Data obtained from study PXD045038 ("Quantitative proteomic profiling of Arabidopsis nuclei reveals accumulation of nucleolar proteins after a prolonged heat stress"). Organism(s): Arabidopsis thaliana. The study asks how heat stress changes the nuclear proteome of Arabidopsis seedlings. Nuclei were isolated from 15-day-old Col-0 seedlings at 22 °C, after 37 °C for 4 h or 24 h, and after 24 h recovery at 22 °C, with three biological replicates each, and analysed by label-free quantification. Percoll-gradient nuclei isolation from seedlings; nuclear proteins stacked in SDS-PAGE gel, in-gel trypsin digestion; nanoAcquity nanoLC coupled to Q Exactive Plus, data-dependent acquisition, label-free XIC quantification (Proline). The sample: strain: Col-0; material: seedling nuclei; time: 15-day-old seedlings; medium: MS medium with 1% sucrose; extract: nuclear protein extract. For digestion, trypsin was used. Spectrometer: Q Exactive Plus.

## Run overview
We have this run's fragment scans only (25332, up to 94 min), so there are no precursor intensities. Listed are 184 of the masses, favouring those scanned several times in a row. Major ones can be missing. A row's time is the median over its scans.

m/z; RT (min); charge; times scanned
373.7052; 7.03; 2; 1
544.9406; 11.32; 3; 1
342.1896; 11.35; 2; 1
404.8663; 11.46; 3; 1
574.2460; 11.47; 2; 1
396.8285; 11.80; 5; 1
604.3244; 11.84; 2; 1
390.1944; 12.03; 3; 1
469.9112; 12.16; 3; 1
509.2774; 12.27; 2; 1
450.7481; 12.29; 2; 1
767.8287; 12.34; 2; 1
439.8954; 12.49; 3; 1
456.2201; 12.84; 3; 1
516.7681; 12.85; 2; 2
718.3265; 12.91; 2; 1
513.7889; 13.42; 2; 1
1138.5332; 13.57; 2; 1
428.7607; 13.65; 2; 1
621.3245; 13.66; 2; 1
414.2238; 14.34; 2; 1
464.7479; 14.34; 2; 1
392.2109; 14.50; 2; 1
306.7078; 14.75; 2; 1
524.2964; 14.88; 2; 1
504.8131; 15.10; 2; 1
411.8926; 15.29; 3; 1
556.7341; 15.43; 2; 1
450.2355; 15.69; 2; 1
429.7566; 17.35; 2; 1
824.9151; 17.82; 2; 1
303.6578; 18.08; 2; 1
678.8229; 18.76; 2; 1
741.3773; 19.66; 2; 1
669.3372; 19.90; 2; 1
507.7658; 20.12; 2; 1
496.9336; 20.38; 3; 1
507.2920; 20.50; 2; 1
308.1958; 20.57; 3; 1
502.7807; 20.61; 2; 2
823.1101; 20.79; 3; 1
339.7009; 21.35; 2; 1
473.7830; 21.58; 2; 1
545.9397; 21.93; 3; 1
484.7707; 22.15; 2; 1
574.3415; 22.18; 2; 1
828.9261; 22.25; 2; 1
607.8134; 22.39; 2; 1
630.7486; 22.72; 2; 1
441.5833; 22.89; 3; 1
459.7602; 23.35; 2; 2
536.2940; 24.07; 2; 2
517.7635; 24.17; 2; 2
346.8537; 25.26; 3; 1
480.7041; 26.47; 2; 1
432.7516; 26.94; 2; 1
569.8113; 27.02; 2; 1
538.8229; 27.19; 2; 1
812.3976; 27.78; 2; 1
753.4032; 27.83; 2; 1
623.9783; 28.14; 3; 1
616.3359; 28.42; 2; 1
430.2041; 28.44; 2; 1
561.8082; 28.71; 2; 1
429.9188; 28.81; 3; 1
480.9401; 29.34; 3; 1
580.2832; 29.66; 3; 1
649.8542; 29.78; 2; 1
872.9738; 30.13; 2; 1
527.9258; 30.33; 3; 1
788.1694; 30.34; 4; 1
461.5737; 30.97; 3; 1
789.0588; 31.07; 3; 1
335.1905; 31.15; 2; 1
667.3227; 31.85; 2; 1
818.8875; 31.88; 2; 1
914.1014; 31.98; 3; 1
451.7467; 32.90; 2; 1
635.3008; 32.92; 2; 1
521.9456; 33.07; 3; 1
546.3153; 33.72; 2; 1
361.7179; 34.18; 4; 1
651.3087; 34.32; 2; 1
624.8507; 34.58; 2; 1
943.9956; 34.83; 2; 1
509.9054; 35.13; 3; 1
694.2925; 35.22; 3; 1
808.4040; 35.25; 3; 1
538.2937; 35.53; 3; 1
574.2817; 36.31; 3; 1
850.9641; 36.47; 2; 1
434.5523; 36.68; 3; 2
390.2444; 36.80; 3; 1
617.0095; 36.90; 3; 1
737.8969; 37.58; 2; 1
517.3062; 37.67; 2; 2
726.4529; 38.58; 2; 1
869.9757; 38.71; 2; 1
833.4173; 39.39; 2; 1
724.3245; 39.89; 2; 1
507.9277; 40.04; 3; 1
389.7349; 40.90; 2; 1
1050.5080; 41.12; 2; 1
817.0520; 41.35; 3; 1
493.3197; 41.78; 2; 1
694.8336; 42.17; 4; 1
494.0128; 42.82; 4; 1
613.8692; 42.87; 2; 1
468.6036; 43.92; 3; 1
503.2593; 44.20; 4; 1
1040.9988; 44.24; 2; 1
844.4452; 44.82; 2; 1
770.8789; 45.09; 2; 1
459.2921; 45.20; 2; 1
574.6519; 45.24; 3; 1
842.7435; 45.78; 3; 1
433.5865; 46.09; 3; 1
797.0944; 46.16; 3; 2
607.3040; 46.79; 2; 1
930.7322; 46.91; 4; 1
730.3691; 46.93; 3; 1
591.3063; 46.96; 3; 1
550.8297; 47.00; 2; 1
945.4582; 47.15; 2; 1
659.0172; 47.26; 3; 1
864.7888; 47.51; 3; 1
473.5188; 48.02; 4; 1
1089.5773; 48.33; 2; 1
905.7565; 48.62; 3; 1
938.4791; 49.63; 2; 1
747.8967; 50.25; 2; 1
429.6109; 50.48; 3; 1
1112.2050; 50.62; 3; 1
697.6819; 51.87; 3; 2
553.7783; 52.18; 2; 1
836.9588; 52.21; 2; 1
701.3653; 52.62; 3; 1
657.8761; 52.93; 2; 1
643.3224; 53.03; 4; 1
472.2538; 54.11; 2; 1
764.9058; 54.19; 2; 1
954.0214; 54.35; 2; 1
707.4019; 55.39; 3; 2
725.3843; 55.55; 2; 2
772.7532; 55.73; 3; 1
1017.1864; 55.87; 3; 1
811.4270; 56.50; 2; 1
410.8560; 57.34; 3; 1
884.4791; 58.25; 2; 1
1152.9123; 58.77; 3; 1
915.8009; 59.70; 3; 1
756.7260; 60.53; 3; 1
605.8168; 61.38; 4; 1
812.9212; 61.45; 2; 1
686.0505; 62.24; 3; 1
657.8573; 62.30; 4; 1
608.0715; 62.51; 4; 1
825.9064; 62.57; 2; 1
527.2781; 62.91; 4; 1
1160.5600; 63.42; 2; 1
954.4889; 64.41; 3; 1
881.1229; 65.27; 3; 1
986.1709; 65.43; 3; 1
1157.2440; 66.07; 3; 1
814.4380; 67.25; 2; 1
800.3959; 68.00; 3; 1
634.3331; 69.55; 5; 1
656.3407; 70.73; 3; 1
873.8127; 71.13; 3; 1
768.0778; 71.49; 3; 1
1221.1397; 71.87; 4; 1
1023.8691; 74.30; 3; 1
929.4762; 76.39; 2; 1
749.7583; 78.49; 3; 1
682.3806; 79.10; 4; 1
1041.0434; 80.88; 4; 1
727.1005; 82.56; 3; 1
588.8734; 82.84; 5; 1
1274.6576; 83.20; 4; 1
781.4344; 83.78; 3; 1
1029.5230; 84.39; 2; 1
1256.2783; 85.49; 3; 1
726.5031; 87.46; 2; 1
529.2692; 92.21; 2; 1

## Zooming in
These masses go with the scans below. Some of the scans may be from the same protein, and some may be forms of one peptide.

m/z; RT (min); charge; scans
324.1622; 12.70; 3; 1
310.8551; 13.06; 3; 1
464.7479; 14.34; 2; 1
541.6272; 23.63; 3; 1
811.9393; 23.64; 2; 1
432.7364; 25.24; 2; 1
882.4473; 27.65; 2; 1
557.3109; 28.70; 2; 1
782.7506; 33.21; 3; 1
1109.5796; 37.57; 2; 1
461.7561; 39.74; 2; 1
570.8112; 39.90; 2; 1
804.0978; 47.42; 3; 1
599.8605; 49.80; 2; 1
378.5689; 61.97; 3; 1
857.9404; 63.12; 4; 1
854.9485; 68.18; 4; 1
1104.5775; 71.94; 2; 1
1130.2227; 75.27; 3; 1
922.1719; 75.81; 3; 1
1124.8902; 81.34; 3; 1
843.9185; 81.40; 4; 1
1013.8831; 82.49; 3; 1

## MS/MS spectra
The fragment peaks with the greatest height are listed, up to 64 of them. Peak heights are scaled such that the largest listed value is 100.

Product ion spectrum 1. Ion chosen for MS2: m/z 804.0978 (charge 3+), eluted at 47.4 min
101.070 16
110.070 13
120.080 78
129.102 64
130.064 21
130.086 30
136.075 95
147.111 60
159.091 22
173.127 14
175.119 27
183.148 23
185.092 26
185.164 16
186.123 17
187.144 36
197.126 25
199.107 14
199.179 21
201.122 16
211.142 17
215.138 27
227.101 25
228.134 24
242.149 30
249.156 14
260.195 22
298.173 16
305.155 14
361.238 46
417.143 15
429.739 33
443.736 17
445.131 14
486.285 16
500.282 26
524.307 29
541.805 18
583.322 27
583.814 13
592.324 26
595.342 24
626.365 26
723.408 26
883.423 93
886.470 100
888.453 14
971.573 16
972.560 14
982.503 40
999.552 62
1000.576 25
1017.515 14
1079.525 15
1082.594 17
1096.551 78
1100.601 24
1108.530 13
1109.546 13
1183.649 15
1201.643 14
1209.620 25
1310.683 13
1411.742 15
Peak identities: y_1 +K at 147.111 | y_2 +L at 260.195 | y_3 +T at 361.238 | y_4 +Y at 524.307 | y_5 +A at 595.342 | y_5(2+) at 298.173 | y_7 +C[Carbamidomethyl]Q at 883.423 | y_8 +V at 982.503 | y_9 +N at 1096.551 | y_10 +L at 1209.620 | y_11 +T at 1310.683 | y_12 +T at 1411.742 | b_2 +LQ at 242.149 | b_5 +LRD at 626.365 | b_6 +P at 723.408 | b_7 +Y at 886.470 | b_7(2+) at 443.736 | b_8 +I at 999.552 | b_8(2+) at 500.282 | b_9 +T at 1100.601 | b_10 +T at 1201.643 | y_1-H2O at 129.102 | y_1-NH3 at 130.086 | y_9-NH3 at 1079.525 | b_9-H2O at 1082.594 | b_9-H2O(2+) at 541.805 | b_10-H2O at 1183.649 | b_10-H2O(2+) at 592.324 | int IT-CO at 187.144 | int IT-H2O at 197.126 | int IT at 215.138 | int LN at 228.134 | imm Q at 101.070 | imm Y at 136.075
Assignment: LQLRDPYITTLNVC[Carbamidomethyl]QAYTLK [high]

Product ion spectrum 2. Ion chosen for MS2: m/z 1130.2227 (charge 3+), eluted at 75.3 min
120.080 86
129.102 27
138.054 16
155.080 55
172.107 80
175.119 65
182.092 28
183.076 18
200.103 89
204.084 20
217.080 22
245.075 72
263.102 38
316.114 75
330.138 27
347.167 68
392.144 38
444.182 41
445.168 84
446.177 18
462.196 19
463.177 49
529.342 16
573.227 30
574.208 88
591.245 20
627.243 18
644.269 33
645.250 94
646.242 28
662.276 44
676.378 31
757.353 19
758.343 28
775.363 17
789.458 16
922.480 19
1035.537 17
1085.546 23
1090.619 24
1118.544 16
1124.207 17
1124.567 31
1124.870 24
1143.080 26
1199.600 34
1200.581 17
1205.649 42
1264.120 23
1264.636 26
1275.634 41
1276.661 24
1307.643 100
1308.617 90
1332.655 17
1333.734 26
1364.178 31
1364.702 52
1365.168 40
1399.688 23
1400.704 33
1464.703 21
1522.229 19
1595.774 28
Peak identities: y_1 +R at 175.119 | y_4 +QLL at 529.342 | y_5 +M[Oxidation] at 676.378 | y_6 +I at 789.458 | y_9 +STL at 1090.619 | y_10 +D at 1205.649 | y_11 +K at 1333.734 | y_18(2+) at 1085.546 | y_19(2+) +D at 1143.080 | y_20(2+) +L at 1199.600 | y_21(2+) +E at 1264.120 | y_22(2+) +S at 1307.643 | y_23(2+) +I at 1364.178 | y_24(2+) +A at 1399.688 | b_2 +QA at 200.103 | b_3 +F at 347.167 | b_4 +D at 462.196 | b_5 +E at 591.245 | b_6 +A at 662.276 | b_7 +I at 775.363 | b_2-H2O at 182.092 | b_2-NH3 at 183.076 | b_3-NH3 at 330.138 | b_4-H2O at 444.182 | b_4-NH3 at 445.168 | b_5-H2O at 573.227 | b_5-NH3 at 574.208 | b_6-H2O at 644.269 | b_6-NH3 at 645.250 | b_7-H2O at 757.353 | b_7-NH3 at 758.343 | a_2 at 172.107 | prec-H2O(3+) at 1124.207 | prec-NH3(3+) at 1124.567 | int SE at 217.080 | int DE at 245.075 | int FD at 263.102 | int DEA at 316.114 | int FDE at 392.144 | int AFDE at 463.177 | imm F at 120.080
Assignment: QAFDEAISELDTLNEESYKDSTLIM[Oxidation]QLLR [high]

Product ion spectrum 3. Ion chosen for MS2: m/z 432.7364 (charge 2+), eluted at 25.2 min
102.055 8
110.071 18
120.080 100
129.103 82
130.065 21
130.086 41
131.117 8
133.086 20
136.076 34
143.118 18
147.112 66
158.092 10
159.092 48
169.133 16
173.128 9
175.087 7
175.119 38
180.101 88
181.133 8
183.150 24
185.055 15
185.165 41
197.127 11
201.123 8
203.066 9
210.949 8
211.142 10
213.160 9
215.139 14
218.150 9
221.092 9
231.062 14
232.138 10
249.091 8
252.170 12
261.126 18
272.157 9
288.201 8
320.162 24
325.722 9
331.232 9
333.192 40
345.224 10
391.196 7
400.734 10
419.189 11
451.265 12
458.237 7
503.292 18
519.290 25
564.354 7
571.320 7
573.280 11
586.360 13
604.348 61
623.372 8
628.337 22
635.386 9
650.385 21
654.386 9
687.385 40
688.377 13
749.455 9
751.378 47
Peak identities: y_1 +K at 147.112 | y_2 +W at 333.192 | y_4 +GL at 503.292 | y_5 +T at 604.348 | y_6 +M[Oxidation] at 751.378 | b_2 +IM[Oxidation] at 261.126 | b_4 +TG at 419.189 | y_1-H2O at 129.103 | y_1-NH3 at 130.086 | y_6-CH4SO at 687.385 | b_2-CH4SO at 197.127 | prec-CH4SO(2+) at 400.734 | int TGLW at 458.237 | imm W at 159.092
Assignment: IM[Oxidation]TGLWK [high]

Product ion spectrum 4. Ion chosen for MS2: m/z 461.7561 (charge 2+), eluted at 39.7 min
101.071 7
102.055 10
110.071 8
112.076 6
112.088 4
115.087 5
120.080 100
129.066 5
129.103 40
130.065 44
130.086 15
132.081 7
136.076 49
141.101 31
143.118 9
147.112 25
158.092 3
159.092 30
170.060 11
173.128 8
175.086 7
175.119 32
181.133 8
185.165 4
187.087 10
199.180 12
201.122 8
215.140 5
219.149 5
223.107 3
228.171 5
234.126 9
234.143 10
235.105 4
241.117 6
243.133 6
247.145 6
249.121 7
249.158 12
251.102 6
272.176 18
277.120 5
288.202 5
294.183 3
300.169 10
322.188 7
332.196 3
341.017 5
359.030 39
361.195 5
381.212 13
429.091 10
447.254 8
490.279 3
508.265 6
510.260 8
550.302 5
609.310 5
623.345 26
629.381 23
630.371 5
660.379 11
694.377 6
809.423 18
Peak identities: y_1 +K at 147.112 | y_2 +S at 234.143 | y_3 +F at 381.212 | y_4 +E at 510.260 | y_5 +L at 623.345 | y_6 +W at 809.423 | b_2 +IW at 300.169 | y_1-H2O at 129.103 | y_1-NH3 at 130.086 | a_2 at 272.176 | imm E at 102.055 | imm F at 120.080 | imm W at 159.092
Assignment: IWLEFSK [high]

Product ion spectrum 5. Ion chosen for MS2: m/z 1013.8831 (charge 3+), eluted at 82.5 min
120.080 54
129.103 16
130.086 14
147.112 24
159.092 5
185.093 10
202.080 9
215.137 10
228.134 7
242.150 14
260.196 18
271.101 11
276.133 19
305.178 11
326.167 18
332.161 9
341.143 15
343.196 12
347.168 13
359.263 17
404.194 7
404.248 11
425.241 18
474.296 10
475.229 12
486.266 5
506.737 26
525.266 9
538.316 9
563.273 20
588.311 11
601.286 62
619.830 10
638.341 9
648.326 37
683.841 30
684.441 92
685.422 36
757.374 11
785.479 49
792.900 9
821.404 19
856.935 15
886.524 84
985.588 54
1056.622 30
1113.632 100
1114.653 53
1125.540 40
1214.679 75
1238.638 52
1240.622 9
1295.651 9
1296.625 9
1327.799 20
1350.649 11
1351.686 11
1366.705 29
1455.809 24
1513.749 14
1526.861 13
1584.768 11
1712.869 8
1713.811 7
Peak identities: y_1 +K at 147.112 | y_2 +I at 260.196 | y_3 +V at 359.263 | y_4 +D at 474.296 | y_6 +PL at 684.441 | y_7 +T at 785.479 | y_8 +T at 886.524 | y_9 +V at 985.588 | y_10 +A at 1056.622 | y_11 +G at 1113.632 | y_12 +T at 1214.679 | y_13 +L at 1327.799 | y_15 +GA at 1455.809 | y_16 +A at 1526.861 | b_4 at 486.266 | b_5 +D at 601.286 | b_9(2+) at 506.737 | b_10 +L at 1125.540 | b_10(2+) at 563.273 | b_11 +I at 1238.638 | b_11(2+) at 619.830 | b_12 +G at 1295.651 | b_12(2+) at 648.326 | b_13 +A at 1366.705 | b_13(2+) at 683.841 | b_14 +F at 1513.749 | b_14(2+) at 757.374 | b_15 +A at 1584.768 | b_15(2+) at 792.900 | b_16(2+) +G at 821.404 | b_17 +A at 1712.869 | b_17(2+) at 856.935 | y_1-H2O at 129.103 | y_1-NH3 at 130.086 | int LT at 215.137 | int GAV at 228.134 | int IGA at 242.150 | int GAF at 276.133 | int PLD at 326.167 | int PEN at 341.143 | int GALT at 343.196 | int GAFA at 347.168 | int PLDV at 425.241 | int PENAL at 525.266 | imm F at 120.080
Assignment: RELSDPENALIGAFAGALTGAVTTPLDVIK [high]

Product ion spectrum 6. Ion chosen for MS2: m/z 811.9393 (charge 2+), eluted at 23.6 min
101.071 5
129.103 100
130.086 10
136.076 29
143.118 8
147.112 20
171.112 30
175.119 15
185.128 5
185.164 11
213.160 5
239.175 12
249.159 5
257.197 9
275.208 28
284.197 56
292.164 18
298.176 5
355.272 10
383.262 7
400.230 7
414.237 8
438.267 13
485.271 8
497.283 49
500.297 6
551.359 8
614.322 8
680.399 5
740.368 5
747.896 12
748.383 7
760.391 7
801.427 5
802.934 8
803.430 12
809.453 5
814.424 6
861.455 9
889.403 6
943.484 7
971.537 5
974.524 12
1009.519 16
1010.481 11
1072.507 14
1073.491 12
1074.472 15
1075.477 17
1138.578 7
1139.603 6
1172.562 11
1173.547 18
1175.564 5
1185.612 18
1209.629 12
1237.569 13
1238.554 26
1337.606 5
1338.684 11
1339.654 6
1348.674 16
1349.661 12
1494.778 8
Peak identities: y_1 +K at 147.112 | y_2 +K at 275.208 | y_3 +Y at 438.267 | y_4 +L at 551.359 | y_5 +E at 680.399 | y_6 +E at 809.453 | y_9 +ESI at 1138.578 | y_10 +A at 1209.629 | y_11 +E at 1338.684 | y_13 +GV at 1494.778 | y_13(2+) at 747.896 | b_4 at 414.237 | b_5 +A at 485.271 | b_6 +E at 614.322 | b_8 +SI at 814.424 | b_9 +E at 943.484 | b_10 +E at 1072.507 | b_11 +L at 1185.612 | b_12 +Y at 1348.674 | y_1-H2O at 129.103 | y_1-NH3 at 130.086 | a_3 at 257.197 | prec-H2O(2+) at 802.934 | prec-NH3(2+) at 803.430 | imm Y at 136.076
Assignment: KGVEAESIEELYKK [high]

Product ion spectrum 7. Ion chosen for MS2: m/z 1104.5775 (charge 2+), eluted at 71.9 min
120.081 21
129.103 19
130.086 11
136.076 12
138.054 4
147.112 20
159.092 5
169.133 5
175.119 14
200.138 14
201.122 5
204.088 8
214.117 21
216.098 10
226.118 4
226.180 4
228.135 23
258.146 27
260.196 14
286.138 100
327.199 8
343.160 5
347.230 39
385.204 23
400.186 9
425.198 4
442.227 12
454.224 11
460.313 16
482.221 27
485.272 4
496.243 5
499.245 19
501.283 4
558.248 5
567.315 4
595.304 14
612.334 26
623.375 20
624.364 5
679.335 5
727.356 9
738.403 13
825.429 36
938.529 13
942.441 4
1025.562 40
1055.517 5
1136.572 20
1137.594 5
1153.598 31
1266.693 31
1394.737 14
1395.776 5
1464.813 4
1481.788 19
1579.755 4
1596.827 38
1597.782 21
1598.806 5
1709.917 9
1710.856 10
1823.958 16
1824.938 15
Peak identities: y_1 +K at 147.112 | y_2 +L at 260.196 | y_3 +S at 347.230 | y_4 +L at 460.313 | y_5 +Y at 623.375 | y_6 +D at 738.403 | y_7 +S at 825.429 | y_8 +L at 938.529 | y_9 +S at 1025.562 | y_10 +Q at 1153.598 | y_11 +L at 1266.693 | y_12 +Q at 1394.737 | y_13 +S at 1481.788 | y_14 +D at 1596.827 | y_15 +L at 1709.917 | y_16 +N at 1823.958 | b_3 +DGI at 286.138 | b_4 +V at 385.204 | b_5 +N at 499.245 | b_6 +L at 612.334 | b_7 +D at 727.356 | b_9 +SQ at 942.441 | b_10 +L at 1055.517 | y_1-H2O at 129.103 | y_1-NH3 at 130.086 | y_10-NH3 at 1136.572 | y_14-NH3 at 1579.755 | b_5-NH3 at 482.221 | b_6-NH3 at 595.304 | a_3 at 258.146 | int NL-CO at 200.138 | int SL at 201.122 | int VN at 214.117 | int SQ at 216.098 | int NL at 228.135 | int NLD at 343.160 | int VNLD at 442.227 | imm Y at 136.076
Assignment: DGIVNLDSQLQSLSDYLSLK [high]

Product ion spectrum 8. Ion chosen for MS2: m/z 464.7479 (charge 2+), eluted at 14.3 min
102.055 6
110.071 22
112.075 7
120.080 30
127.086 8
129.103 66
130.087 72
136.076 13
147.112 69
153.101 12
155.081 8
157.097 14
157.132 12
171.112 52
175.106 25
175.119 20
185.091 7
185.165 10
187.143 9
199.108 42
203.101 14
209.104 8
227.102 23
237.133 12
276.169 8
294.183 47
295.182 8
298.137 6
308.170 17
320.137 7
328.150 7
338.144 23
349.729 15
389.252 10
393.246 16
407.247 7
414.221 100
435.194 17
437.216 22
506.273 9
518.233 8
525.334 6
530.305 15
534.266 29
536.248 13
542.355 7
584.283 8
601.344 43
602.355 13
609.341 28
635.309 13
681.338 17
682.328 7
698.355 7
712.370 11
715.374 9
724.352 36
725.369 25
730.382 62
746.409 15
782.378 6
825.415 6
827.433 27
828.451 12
Peak identities: y_1 +K at 147.112 | y_7 at 730.382 | y_8 +P at 827.433 | y_8(2+) at 414.221 | b_2 +TP at 199.108 | b_8 at 782.378 | y_1-H2O at 129.103 | y_1-NH3 at 130.087 | y_7-H2O at 712.370 | a_2 at 171.112 | imm H at 110.071
Assignment: TPSSKSHGK [fairly high]

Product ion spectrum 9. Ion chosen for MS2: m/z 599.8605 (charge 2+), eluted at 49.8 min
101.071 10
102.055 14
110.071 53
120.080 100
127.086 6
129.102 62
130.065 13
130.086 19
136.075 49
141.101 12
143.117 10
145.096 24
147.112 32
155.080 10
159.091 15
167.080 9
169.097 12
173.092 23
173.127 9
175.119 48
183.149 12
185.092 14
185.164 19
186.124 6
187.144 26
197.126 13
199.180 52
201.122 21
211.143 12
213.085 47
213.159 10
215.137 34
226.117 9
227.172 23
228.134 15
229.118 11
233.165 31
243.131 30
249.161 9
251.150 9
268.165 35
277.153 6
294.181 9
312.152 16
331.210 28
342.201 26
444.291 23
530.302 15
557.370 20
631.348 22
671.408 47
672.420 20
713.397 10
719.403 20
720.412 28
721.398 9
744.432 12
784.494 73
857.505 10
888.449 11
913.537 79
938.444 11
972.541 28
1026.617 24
Peak identities: y_1 +R at 175.119 | y_3 +GV at 331.210 | y_4 +L at 444.291 | y_5 +L at 557.370 | y_6 +N at 671.408 | y_7 +L at 784.494 | y_8 +E at 913.537 | y_9 +I at 1026.617 | b_2 +AT at 173.092 | b_2-H2O at 155.080 | b_3-H2O at 268.165 | a_2 at 145.096 | imm E at 102.055
Assignment: ATIELNLLGVR [high]

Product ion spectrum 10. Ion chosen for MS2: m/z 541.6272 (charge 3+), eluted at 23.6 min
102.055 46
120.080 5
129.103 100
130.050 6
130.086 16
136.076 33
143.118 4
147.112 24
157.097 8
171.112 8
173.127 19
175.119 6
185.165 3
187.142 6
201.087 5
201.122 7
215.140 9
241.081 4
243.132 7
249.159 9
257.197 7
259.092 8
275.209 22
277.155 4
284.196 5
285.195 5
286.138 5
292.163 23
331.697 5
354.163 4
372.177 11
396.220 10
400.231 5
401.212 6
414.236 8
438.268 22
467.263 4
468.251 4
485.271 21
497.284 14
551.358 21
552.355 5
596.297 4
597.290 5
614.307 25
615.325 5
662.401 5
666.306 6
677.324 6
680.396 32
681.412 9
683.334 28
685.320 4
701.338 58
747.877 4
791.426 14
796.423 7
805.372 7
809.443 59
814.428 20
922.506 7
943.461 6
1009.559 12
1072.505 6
Same neutral mass as scan 6, in a different charge state and at about the same time. The peaks in common include scan 6's b_8, b_10, y_1, y_2, y_3, y_4, y_5 and y_6.
Peak identities: y_1 +K at 147.112 | y_2 +K at 275.209 | y_3 +Y at 438.268 | y_4 +L at 551.358 | y_5 +E at 680.396 | y_6 +E at 809.443 | y_7 +I at 922.506 | y_8 +S at 1009.559 | y_13(2+) at 747.877 | b_3 +KGV at 285.195 | b_4 +E at 414.236 | b_5 +A at 485.271 | b_6 +E at 614.307 | b_7 +S at 701.338 | b_8 +I at 814.428 | b_9 +E at 943.461 | b_10 +E at 1072.505 | y_1-H2O at 129.103 | y_1-NH3 at 130.086 | y_5-H2O(2+) at 331.697 | y_6-H2O at 791.426 | b_4-H2O at 396.220 | b_5-H2O at 467.263 | b_5-NH3 at 468.251 | b_6-H2O at 596.297 | b_6-NH3 at 597.290 | b_7-H2O at 683.334 | b_8-H2O at 796.423 | a_3 at 257.197 | int GV at 157.097 | int SI-CO at 173.127 | int EA at 201.087 | int SI at 201.122 | int IE-CO at 215.140 | int EE-H2O at 241.081 | int IE at 243.132 | int LY-CO at 249.159 | int EE at 259.092 | int LY at 277.155 | int GVE at 286.138 | int YK at 292.163 | int IEE-H2O at 354.163 | int IEE at 372.177 | imm E at 102.055 | imm Y at 136.076
Assignment: KGVEAESIEELYKK [high]

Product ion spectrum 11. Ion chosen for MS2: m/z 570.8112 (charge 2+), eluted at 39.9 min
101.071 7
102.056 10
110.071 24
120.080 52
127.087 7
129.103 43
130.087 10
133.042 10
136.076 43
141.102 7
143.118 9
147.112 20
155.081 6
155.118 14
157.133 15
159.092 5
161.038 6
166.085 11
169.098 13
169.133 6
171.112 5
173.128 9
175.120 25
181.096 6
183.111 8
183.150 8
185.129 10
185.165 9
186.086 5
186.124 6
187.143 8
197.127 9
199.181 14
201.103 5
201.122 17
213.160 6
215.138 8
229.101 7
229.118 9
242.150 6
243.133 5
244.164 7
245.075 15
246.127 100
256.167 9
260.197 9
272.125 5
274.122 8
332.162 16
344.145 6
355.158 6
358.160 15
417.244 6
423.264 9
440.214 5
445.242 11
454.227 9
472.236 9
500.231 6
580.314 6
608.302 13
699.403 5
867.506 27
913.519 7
Peak identities: y_1 +K at 147.112 | y_2 +L at 260.197 | y_3 +Y at 423.264 | y_5 +YI at 699.403 | y_7 +PA at 867.506 | b_2 +C[Carbamidomethyl]L at 274.122 | y_1-H2O at 129.103 | y_1-NH3 at 130.087 | a_1 at 133.042 | a_2 at 246.127 | int PAY at 332.162 | int LPAY at 445.242 | imm Y at 136.076
Assignment: C[Carbamidomethyl]LPAYIYLK [medium]

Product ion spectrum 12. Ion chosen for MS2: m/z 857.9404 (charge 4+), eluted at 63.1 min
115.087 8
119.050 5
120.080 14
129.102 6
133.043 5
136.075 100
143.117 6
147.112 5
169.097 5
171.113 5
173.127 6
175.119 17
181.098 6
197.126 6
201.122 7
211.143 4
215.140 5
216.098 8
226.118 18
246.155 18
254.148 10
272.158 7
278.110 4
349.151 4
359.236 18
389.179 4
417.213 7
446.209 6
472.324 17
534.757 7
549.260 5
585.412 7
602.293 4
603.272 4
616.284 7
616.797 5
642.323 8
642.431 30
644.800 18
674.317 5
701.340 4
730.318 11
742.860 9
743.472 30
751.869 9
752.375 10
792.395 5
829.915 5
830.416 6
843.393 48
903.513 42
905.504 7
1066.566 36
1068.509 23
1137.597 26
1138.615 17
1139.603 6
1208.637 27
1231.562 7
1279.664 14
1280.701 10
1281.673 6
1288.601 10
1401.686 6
Peak identities: y_1 +R at 175.119 | y_2 +A at 246.155 | y_3 +L at 359.236 | y_4 +L at 472.324 | y_5 +L at 585.412 | y_6 +G at 642.431 | y_7 +T at 743.472 | y_8 +C[Carbamidomethyl] at 903.513 | y_9 +Y at 1066.566 | y_10 +A at 1137.597 | y_11 +A at 1208.637 | y_12 +A at 1279.664 | b_7 at 730.318 | b_8 +L at 843.393 | b_10 +PQ at 1068.509 | b_10(2+) at 534.757 | b_11 +Y at 1231.562 | b_11(2+) at 616.284 | b_12 +G at 1288.601 | b_12(2+) at 644.800 | b_13 +L at 1401.686 | b_13(2+) at 701.340 | b_14(2+) +T at 751.869 | b_16(2+) +VG at 829.915 | b_5-H2O at 446.209 | b_14-H2O(2+) at 742.860 | b_15-H2O(2+) at 792.395 | int GL-CO at 143.117 | int GL at 171.113 | int TV-CO at 173.127 | int LT-H2O at 197.126 | int TV at 201.122 | int LP at 211.143 | int LT at 215.140 | int TN at 216.098 | int PQ at 226.118 | int GLT-H2O at 254.148 | int GLT at 272.158 | int QYG at 349.151 | int PQY at 389.179 | imm C(cam) at 133.043 | imm Y at 136.075 | b_14(2+) isotope at 752.375 | b_16(2+) isotope at 830.416
Assignment: ASAYAHELPQYGLTVGLTNYAAAYC[Carbamidomethyl]TGLLLAR [high]

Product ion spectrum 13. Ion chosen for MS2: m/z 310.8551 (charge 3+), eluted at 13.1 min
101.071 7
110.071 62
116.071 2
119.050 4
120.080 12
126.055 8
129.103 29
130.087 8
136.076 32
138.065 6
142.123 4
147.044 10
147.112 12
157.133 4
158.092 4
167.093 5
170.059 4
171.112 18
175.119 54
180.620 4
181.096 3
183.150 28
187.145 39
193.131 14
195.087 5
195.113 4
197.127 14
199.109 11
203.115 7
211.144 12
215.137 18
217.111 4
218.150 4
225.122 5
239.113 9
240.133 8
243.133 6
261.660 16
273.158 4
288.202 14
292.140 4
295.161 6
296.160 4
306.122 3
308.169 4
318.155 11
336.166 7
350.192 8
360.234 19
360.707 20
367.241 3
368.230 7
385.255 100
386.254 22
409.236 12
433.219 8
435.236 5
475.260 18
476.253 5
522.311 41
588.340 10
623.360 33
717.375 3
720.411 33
Peak identities: y_1 +R at 175.119 | y_2 +I at 288.202 | y_3 +P at 385.255 | y_3(2+) at 193.131 | y_4 +H at 522.311 | y_4(2+) at 261.660 | y_5 +T at 623.360 | y_6 +P at 720.411 | y_6(2+) at 360.707 | y_7(3+) +P at 273.158 | b_2 +LP at 211.144 | y_1-NH3 at 158.092 | y_3-H2O at 367.241 | y_3-NH3 at 368.230 | a_2 at 183.150 | int PT-CO at 171.112 | int PT-H2O at 181.096 | int PP at 195.113 | int PT at 199.109 | int TH at 239.113 | int PPT at 296.160 | int PTH-H2O at 318.155 | int PTH at 336.166 | int PPTH at 433.219 | imm H at 110.071
Assignment: LPPTHPIR [high]

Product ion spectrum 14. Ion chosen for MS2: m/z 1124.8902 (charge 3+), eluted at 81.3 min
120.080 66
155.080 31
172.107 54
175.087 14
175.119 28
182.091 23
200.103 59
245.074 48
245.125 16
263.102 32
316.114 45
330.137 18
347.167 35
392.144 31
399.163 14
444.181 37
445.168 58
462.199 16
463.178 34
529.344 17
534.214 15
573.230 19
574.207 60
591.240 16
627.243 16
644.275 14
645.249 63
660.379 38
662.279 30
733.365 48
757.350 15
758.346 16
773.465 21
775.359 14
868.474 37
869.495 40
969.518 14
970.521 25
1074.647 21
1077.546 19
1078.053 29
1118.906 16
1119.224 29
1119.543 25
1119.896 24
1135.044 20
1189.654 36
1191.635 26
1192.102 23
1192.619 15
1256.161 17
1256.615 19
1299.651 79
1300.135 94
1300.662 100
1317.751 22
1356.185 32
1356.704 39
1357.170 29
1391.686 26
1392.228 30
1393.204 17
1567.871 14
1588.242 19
Relative to scan 2, the neutral mass is about 16.00 Da lighter. Shared peaks include that scan's b_2, b_3, b_4, b_5, b_6, b_7, y_1 and y_4. Moved by the same mass, divided by the ion's charge: scan 2's y_5 to 660.379, y_6 to 773.465, y_10 to 1189.654, y_11 to 1317.751, y_18(2+) to 1077.546.
Peak identities: y_1 +R at 175.119 | y_4 +QLL at 529.344 | y_5 +M at 660.379 | y_6 +I at 773.465 | y_9 +STL at 1074.647 | y_10 +D at 1189.654 | y_11 +K at 1317.751 | y_13 +SY at 1567.871 | y_18(2+) at 1077.546 | y_20(2+) +LD at 1191.635 | y_22(2+) +SE at 1299.651 | y_23(2+) +I at 1356.185 | y_24(2+) +A at 1391.686 | b_2 +QA at 200.103 | b_3 +F at 347.167 | b_4 +D at 462.199 | b_5 +E at 591.240 | b_6 +A at 662.279 | b_7 +I at 775.359 | b_2-H2O at 182.091 | b_4-H2O at 444.181 | b_4-NH3 at 445.168 | b_5-H2O at 573.230 | b_5-NH3 at 574.207 | b_6-H2O at 644.275 | b_6-NH3 at 645.249 | b_7-H2O at 757.350 | b_7-NH3 at 758.346 | a_2 at 172.107 | prec-H2O(3+) at 1118.906 | prec-NH3(3+) at 1119.224 | int DE at 245.074 | int FD at 263.102 | int DEA at 316.114 | int FDE at 392.144 | int AFDE at 463.178 | imm F at 120.080 | y_18(2+) isotope at 1078.053
Assignment: QAFDEAISELDTLNEESYKDSTLIMQLLR [high]

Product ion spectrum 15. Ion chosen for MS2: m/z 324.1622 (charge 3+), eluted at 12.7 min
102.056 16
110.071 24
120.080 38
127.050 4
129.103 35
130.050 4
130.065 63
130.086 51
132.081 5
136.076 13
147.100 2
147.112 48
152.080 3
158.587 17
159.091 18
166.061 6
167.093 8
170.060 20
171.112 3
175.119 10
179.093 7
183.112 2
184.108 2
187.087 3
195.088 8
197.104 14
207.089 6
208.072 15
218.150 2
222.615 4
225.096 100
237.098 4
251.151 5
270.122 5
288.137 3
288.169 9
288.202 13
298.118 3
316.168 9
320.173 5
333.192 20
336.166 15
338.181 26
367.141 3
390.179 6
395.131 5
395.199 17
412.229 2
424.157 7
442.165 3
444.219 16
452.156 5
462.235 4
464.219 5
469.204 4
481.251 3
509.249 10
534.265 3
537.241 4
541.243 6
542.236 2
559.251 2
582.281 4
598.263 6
Peak identities: y_1 +K at 147.112 | y_2 +W at 333.192 | y_3 +E at 462.235 | b_2 +SH at 225.096 | b_3 +L at 338.181 | b_4 +G at 395.199 | b_5 +N at 509.249 | y_1-H2O at 129.103 | y_1-NH3 at 130.086 | y_2-NH3 at 316.168 | y_2-NH3(2+) at 158.587 | y_3-H2O at 444.219 | y_3-H2O(2+) at 222.615 | y_4-NH3 at 559.251 | b_2-H2O at 207.089 | b_3-H2O at 320.173 | a_2 at 197.104 | a_5 at 481.251 | int LG at 171.112 | int HL at 251.151 | imm E at 102.056 | imm H at 110.071 | imm W at 159.091
Assignment: SHLGNEWK [high]

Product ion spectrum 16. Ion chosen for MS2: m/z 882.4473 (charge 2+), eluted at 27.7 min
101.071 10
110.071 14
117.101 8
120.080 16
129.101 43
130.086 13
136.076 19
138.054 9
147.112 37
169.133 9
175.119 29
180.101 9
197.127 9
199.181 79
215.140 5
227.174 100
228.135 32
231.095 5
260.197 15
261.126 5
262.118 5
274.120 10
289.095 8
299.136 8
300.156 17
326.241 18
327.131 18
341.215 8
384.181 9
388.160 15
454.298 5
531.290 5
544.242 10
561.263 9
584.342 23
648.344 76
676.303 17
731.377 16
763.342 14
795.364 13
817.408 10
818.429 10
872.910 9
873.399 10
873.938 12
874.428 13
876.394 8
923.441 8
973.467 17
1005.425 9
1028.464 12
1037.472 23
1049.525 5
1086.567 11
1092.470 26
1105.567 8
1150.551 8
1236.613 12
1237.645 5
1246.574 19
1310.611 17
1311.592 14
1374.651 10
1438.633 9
Peak identities: y_1 +K at 147.112 | y_2 +I at 260.197 | y_6 at 648.344 | y_7 +M[Oxidation] at 795.364 | y_8 +Q at 923.441 | y_9 +N at 1037.472 | y_10 +L at 1150.551 | y_11 +C[Carbamidomethyl] at 1310.611 | y_12 +Q at 1438.633 | b_2 +II at 227.174 | b_3 +V at 326.241 | b_4 +Q at 454.298 | y_1-H2O at 129.101 | y_1-NH3 at 130.086 | y_9-CH4SO at 973.467 | y_12-CH4SO at 1374.651 | a_2 at 199.181 | prec-NH3(2+) at 873.938 | int VQ at 228.135 | int M[Oxidation]I at 261.126 | int C[Carbamidomethyl]L at 274.120 | int QC[Carbamidomethyl] at 289.095 | int IVQ at 341.215 | int VQC[Carbamidomethyl] at 388.160 | imm Q at 101.071
Assignment: IIVQC[Carbamidomethyl]LNQM[Oxidation]PSGM[Oxidation]IK [high]

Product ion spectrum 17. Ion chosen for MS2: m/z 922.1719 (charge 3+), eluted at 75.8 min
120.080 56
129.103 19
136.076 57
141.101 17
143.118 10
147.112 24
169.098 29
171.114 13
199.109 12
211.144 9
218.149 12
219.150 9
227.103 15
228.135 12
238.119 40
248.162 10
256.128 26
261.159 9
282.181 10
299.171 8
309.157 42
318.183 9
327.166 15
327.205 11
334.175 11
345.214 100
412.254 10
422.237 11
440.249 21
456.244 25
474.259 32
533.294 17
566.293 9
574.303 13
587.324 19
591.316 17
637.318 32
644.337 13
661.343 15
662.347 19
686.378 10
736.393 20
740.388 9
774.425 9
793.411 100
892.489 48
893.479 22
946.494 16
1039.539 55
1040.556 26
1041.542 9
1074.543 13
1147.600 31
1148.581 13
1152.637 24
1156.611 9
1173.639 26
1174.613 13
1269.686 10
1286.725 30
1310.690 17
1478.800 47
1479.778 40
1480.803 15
Peak identities: y_1 +K at 147.112 | y_2 +T at 248.162 | y_3 +P at 345.214 | y_4 +E at 474.259 | y_5 +Y at 637.318 | y_6 +V at 736.393 | y_7 +G at 793.411 | y_8 +V at 892.489 | y_9 +F at 1039.539 | y_10 +L at 1152.637 | y_12 +SA at 1310.690 | y_14 +PA at 1478.800 | b_2 +GL at 171.114 | b_3 +Y at 334.175 | b_6 +SGL at 591.316 | b_7 +A at 662.347 | b_10 +GNI at 946.494 | b_12 +AG at 1074.543 | b_13 +V at 1173.639 | b_14 +L at 1286.725 | y_1-H2O at 129.103 | y_3-H2O at 327.205 | y_4-H2O at 456.244 | b_7-H2O at 644.337 | b_13-NH3 at 1156.611 | b_14-NH3 at 1269.686 | a_2 at 143.118 | int PA-CO at 141.101 | int PA at 169.098 | int PT at 199.109 | int LP at 211.144 | int EP at 227.103 | int NI at 228.135 | int PAS-H2O at 238.119 | int PAS at 256.128 | int LF at 261.159 | int LPA at 282.181 | int NIA at 299.171 | int PASA at 327.166 | int PASAL at 440.249 | int PASALF at 587.324 | imm F at 120.080 | imm Y at 136.076
Assignment: GLYSGLAGNIAGVLPASALFVGVYEPTK [high]

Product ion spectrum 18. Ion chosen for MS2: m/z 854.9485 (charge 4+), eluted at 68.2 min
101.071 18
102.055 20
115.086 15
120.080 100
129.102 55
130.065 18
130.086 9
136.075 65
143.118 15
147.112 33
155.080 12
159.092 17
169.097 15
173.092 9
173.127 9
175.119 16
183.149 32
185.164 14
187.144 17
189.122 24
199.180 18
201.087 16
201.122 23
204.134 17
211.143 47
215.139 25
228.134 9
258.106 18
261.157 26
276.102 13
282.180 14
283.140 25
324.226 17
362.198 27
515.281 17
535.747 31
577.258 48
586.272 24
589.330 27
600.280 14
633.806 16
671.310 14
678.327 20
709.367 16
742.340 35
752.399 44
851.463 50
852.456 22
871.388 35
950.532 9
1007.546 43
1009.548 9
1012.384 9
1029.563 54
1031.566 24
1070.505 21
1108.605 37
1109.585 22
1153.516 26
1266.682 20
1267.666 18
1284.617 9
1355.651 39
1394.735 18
Peak identities: y_1 +K at 147.112 | y_2 +G at 204.134 | y_3 +G at 261.157 | y_4 +T at 362.198 | y_6 +NI at 589.330 | y_7 +Y at 752.399 | y_8 +V at 851.463 | y_9 +V at 950.532 | y_10 +G at 1007.546 | y_11 +T at 1108.605 | y_13 +SA at 1266.682 | y_14 +Q at 1394.735 | y_21(2+) at 1031.566 | b_5 at 600.280 | b_6 +A at 671.310 | b_7 +A at 742.340 | b_8 +E at 871.388 | b_10 +QA at 1070.505 | b_10(2+) at 535.747 | b_11(2+) +T at 586.272 | b_12 +L at 1284.617 | b_13 +A at 1355.651 | b_13(2+) at 678.327 | y_1-H2O at 129.102 | y_1-NH3 at 130.086 | y_4-NH3(2+) at 173.092 | b_11-H2O at 1153.516 | b_11-H2O(2+) at 577.258 | b_12-H2O(2+) at 633.806 | int AP at 169.097 | int SI-CO at 173.127 | int PL-CO at 183.149 | int TL-CO at 187.144 | int AE at 201.087 | int SI at 201.122 | int PL at 211.143 | int TL at 215.139 | int NI at 228.134 | int EQ at 258.106 | int LAP at 282.180 | int PLI at 324.226 | imm Q at 101.071 | imm E at 102.055 | imm Y at 136.075
Assignment: NRAEEAAEQATLAPLIGSSIQSATGVVYNITGGK [high]

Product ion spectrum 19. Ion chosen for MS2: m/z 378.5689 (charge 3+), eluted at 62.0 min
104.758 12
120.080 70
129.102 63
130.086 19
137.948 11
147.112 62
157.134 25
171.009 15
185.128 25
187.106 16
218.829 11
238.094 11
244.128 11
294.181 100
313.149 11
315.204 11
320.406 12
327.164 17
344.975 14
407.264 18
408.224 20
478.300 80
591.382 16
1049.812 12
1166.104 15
Peak identities: y_1 +K at 147.112 | y_2 +F at 294.181 | y_3 +L at 407.264 | y_4 +A at 478.300 | y_5 +L at 591.382 | b_2 +VS at 187.106 | b_3 +G at 244.128 | y_1-H2O at 129.102 | y_1-NH3 at 130.086 | int LA-CO at 157.134 | int LA at 185.128 | imm F at 120.080
Assignment: VSGVSLLALFK [high]

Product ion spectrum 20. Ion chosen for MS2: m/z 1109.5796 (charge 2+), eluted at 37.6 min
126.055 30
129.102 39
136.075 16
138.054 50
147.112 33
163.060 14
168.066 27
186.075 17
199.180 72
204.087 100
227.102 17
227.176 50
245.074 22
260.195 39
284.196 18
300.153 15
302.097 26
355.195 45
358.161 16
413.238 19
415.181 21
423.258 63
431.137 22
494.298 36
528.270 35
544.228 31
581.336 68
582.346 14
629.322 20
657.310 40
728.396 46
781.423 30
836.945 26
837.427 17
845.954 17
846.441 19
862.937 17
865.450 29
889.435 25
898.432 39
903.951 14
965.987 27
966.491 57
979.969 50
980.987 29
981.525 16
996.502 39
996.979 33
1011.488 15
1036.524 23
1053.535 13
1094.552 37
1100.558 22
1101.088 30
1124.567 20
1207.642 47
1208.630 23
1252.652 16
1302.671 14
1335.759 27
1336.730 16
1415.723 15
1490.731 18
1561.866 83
Peak identities: y_1 +K at 147.112 | y_2 +I at 260.195 | y_3 +Y at 423.258 | y_4 +A at 494.298 | y_5 +S at 581.336 | y_6 +F at 728.396 | y_7 +H at 865.450 | y_8 +T at 966.491 | y_9 +Q at 1094.552 | y_10 +L at 1207.642 | y_11 +K at 1335.759 | y_13 +PE at 1561.866 | y_13(2+) at 781.423 | y_14(2+) +E at 845.954 | y_17(2+) +GED at 996.502 | b_2 +LL at 227.176 | b_3 +G at 284.196 | b_4 +E at 413.238 | b_5 +D at 528.270 | b_6 +E at 657.310 | b_9 +PEK at 1011.488 | b_10 +L at 1124.567 | b_11 +Q at 1252.652 | b_13 +TH at 1490.731 | b_15(2+) +FS at 862.937 | b_16(2+) +A at 898.432 | b_17(2+) +Y at 979.969 | b_18(2+) +I at 1036.524 | y_1-H2O at 129.102 | y_14-H2O(2+) at 836.945 | y_14-NH3(2+) at 837.427 | b_16-H2O(2+) at 889.435 | a_2 at 199.180 | prec-H2O(2+) at 1100.558 | int EP at 227.102 | int ED at 245.074 | int LGE at 300.153 | int GED at 302.097 | int PEK at 355.195 | int LGED at 415.181 | int GEDE at 431.137 | imm Y at 136.075
Assignment: LLGEDEPEKLQTHFSAYIK [high]

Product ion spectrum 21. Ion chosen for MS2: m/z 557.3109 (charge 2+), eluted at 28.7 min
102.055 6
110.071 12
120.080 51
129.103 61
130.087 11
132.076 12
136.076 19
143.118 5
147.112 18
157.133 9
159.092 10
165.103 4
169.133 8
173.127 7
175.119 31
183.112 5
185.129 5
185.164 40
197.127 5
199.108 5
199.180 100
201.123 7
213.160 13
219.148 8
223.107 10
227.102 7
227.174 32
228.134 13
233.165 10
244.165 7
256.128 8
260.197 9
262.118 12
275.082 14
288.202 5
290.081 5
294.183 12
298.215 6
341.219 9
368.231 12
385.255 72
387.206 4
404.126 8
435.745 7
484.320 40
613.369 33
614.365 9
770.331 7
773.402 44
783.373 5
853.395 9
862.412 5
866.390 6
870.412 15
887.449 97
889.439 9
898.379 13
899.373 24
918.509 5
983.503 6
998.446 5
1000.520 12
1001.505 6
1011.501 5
Peak identities: y_1 +R at 175.119 | y_2 +L at 288.202 | y_3 +P at 385.255 | y_4 +V at 484.320 | y_5 +E at 613.369 | y_6 +C[Carbamidomethyl] at 773.402 | y_6(2+) at 387.206 | y_7 +N at 887.449 | y_8 +L at 1000.520 | b_2 +LL at 227.174 | b_3 +N at 341.219 | y_3-NH3 at 368.231 | y_7-NH3 at 870.412 | y_8-NH3 at 983.503 | a_2 at 199.180 | int VP-CO at 169.133 | int VP at 197.127 | int LN at 228.134 | int NC[Carbamidomethyl] at 275.082 | int C[Carbamidomethyl]E at 290.081 | int NC[Carbamidomethyl]E at 404.126 | imm E at 102.055
Assignment: LLNC[Carbamidomethyl]EVPLR [high]

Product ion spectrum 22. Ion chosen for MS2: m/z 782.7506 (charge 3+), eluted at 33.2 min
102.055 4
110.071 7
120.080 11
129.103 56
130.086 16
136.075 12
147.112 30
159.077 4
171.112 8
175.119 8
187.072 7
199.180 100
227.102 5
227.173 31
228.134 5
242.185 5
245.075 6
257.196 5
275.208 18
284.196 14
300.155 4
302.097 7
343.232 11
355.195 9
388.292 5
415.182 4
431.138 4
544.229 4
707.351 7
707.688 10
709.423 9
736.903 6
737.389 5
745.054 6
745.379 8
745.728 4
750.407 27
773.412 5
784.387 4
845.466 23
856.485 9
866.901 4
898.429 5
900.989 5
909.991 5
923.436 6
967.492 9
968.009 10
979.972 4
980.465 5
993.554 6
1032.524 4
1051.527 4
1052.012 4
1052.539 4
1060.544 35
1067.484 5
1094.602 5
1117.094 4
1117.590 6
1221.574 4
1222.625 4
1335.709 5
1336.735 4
Compared with scan 20, the neutral mass is about 128.09 Da heavier. The peaks in common include that scan's b_2, b_3, b_16(2+), b_17(2+) and y_1. Shifted by that mass, divided by the ion's charge: scan 20's y_5 to 709.423 (y_6 here), y_6 to 856.485 (y_7 here), y_7 to 993.554 (y_8 here), y_13(2+) to 845.466 (y_14(2+) here), y_14(2+) to 909.991 (y_15(2+) here).
Peak identities: y_1 +K at 147.112 | y_2 +K at 275.208 | y_3 +I at 388.292 | y_6 +SAY at 709.423 | y_7 +F at 856.485 | y_8 +H at 993.554 | y_9 +T at 1094.602 | y_14(2+) at 845.466 | y_15(2+) +E at 909.991 | y_16(2+) +D at 967.492 | y_18(2+) +GE at 1060.544 | y_19(2+) +L at 1117.094 | y_19(3+) at 745.054 | b_2 +LL at 227.173 | b_3 +G at 284.196 | b_16(2+) at 898.429 | b_17(2+) +Y at 979.972 | y_1-H2O at 129.103 | y_1-NH3 at 130.086 | y_2-H2O at 257.196 | y_15-H2O(2+) at 900.989 | y_18-H2O(2+) at 1051.527 | y_18-NH3(2+) at 1052.012 | a_2 at 199.180 | int SA at 159.077 | int LG at 171.112 | int GE at 187.072 | int EP at 227.102 | int KL at 242.185 | int ED at 245.075 | int LGE at 300.155 | int GED at 302.097 | int PEK at 355.195 | int LGED at 415.182 | int GEDE at 431.138 | imm E at 102.055 | imm H at 110.071 | imm F at 120.080 | imm Y at 136.075 | b_17(2+) isotope at 980.465 | y_19(2+) isotope at 1117.590
Assignment: LLGEDEPEKLQTHFSAYIKK [high]

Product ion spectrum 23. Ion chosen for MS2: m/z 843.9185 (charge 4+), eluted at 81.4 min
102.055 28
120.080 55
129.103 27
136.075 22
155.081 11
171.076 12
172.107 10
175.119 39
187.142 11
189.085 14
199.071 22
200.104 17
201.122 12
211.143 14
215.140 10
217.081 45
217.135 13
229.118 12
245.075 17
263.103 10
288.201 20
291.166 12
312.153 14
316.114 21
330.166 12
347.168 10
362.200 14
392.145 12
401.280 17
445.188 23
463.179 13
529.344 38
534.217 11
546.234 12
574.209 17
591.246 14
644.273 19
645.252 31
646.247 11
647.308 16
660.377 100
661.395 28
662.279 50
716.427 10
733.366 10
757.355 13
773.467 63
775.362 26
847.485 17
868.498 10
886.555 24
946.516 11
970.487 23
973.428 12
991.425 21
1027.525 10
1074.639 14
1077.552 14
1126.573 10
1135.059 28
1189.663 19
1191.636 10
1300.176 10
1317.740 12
The same neutral mass as scan 14, in a different charge state and at about the same time. The peaks in common include scan 14's y_4, y_5, y_6, y_9, y_10, y_11, y_18(2+) and y_20(2+).
Peak identities: y_1 +R at 175.119 | y_2 +L at 288.201 | y_3 +L at 401.280 | y_4 +Q at 529.344 | y_5 +M at 660.377 | y_6 +I at 773.467 | y_7 +L at 886.555 | y_9 +ST at 1074.639 | y_10 +D at 1189.663 | y_11 +K at 1317.740 | y_16(2+) at 970.487 | y_18(2+) +TL at 1077.552 | y_19(2+) +D at 1135.059 | y_20(2+) +L at 1191.636 | b_2 +QA at 200.104 | b_3 +F at 347.168 | b_5 +DE at 591.246 | b_6 +A at 662.279 | b_7 +I at 775.362 | b_9 +SE at 991.425 | y_19-NH3(2+) at 1126.573 | b_5-NH3 at 574.209 | b_6-H2O at 644.273 | b_6-NH3 at 645.252 | b_7-H2O at 757.355 | b_9-H2O at 973.428 | a_2 at 172.107 | int ST-H2O at 171.076 | int TL-CO at 187.142 | int ST at 189.085 | int SE-H2O at 199.071 | int IS at 201.122 | int TL at 215.140 | int SE at 217.081 | int LD at 229.118 | int DE at 245.075 | int FD at 263.103 | int ISE-H2O at 312.153 | int DEA at 316.114 | int ISE at 330.166 | int FDE at 392.145 | int AFDE at 463.179 | imm E at 102.055 | imm F at 120.080 | imm Y at 136.075
Assignment: QAFDEAISELDTLNEESYKDSTLIMQLLR [high]

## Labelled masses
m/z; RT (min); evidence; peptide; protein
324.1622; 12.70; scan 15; SHLGNEWK; RPS23B
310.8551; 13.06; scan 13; LPPTHPIR; phosphoenolpyruvate carboxylase (A0A7G2EJX0)
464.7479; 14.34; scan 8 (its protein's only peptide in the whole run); TPSSKSHGK; MBD domain-containing protein (A0A178WL51) (rests on one peptide)
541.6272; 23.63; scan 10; KGVEAESIEELYKK; RPL5A
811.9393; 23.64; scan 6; KGVEAESIEELYKK; RPL5A
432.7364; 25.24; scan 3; IM[Oxidation]TGLWK; UCRQ-1 (or a close relative)
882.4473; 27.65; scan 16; IIVQC[Carbamidomethyl]LNQM[Oxidation]PSGM[Oxidation]IK; NAD7
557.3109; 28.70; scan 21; LLNC[Carbamidomethyl]EVPLR; NAD7
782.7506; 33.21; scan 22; LLGEDEPEKLQTHFSAYIKK; RPL5A (or a close relative)
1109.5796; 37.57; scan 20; LLGEDEPEKLQTHFSAYIK; RPL5A (or a close relative)
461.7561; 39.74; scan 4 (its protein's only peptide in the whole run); IWLEFSK; F28C11.9 (Q9LQD1) (rests on one peptide)
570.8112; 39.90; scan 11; C[Carbamidomethyl]LPAYIYLK (uncertain); MTX1, if the peptide is right
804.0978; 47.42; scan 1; LQLRDPYITTLNVC[Carbamidomethyl]QAYTLK; phosphoenolpyruvate carboxylase (A0A7G2EJX0)
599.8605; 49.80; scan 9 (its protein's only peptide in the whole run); ATIELNLLGVR; RGLG1 (rests on one peptide)
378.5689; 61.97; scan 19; VSGVSLLALFK; RPS23B (or a close relative)
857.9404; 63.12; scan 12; ASAYAHELPQYGLTVGLTNYAAAYC[Carbamidomethyl]TGLLLAR; RPL5A (or a close relative)
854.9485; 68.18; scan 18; NRAEEAAEQATLAPLIGSSIQSATGVVYNITGGK; FTSZ1
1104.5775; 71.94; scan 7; DGIVNLDSQLQSLSDYLSLK; MTX1
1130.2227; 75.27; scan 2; QAFDEAISELDTLNEESYKDSTLIM[Oxidation]QLLR; phosphoenolpyruvate carboxylase (A0A7G2EJX0)
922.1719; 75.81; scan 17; GLYSGLAGNIAGVLPASALFVGVYEPTK; SAMC1
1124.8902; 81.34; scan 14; QAFDEAISELDTLNEESYKDSTLIMQLLR; phosphoenolpyruvate carboxylase (A0A7G2EJX0)
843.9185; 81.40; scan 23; QAFDEAISELDTLNEESYKDSTLIMQLLR; phosphoenolpyruvate carboxylase (A0A7G2EJX0)
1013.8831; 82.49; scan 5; RELSDPENALIGAFAGALTGAVTTPLDVIK; SAMC1

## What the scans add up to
- Scans 1, 2, 13, 14 and 23: 3 peptides of phosphoenolpyruvate carboxylase (AT9943_LOCUS9249, A0A7G2EJX0). These scans cover residues 884-903, 1124-1131 and 1158-1186 of its 1221 residues.
- Scans 5 and 17: 2 peptides of S-adenosylmethionine carrier 1, chloroplastic/mitochondrial (SAMC1, Q94AG6). These scans cover residues 95-122 and 222-251 of its 325 residues.
- Scans 6, 10, 12, 20 and 22: 4 peptides of Large ribosomal subunit protein uL18z (RPL5A, Q8LBI1). These scans cover residues 76-107 and 209-241 of its 301 residues. 3 of the peptides could also come from a close relative.
- Scans 15 and 19: 2 peptides of Small ribosomal subunit protein uS12y (RPS23B, P49201). These scans cover residues 30-37 and 124-134 of its 142 residues. 1 of the peptides could also come from a close relative.
- Scans 16 and 21: 2 peptides of NADH dehydrogenase [ubiquinone] iron-sulfur protein 2 (NAD7, P93306). These scans cover residues 89-97 and 274-288 of its 394 residues.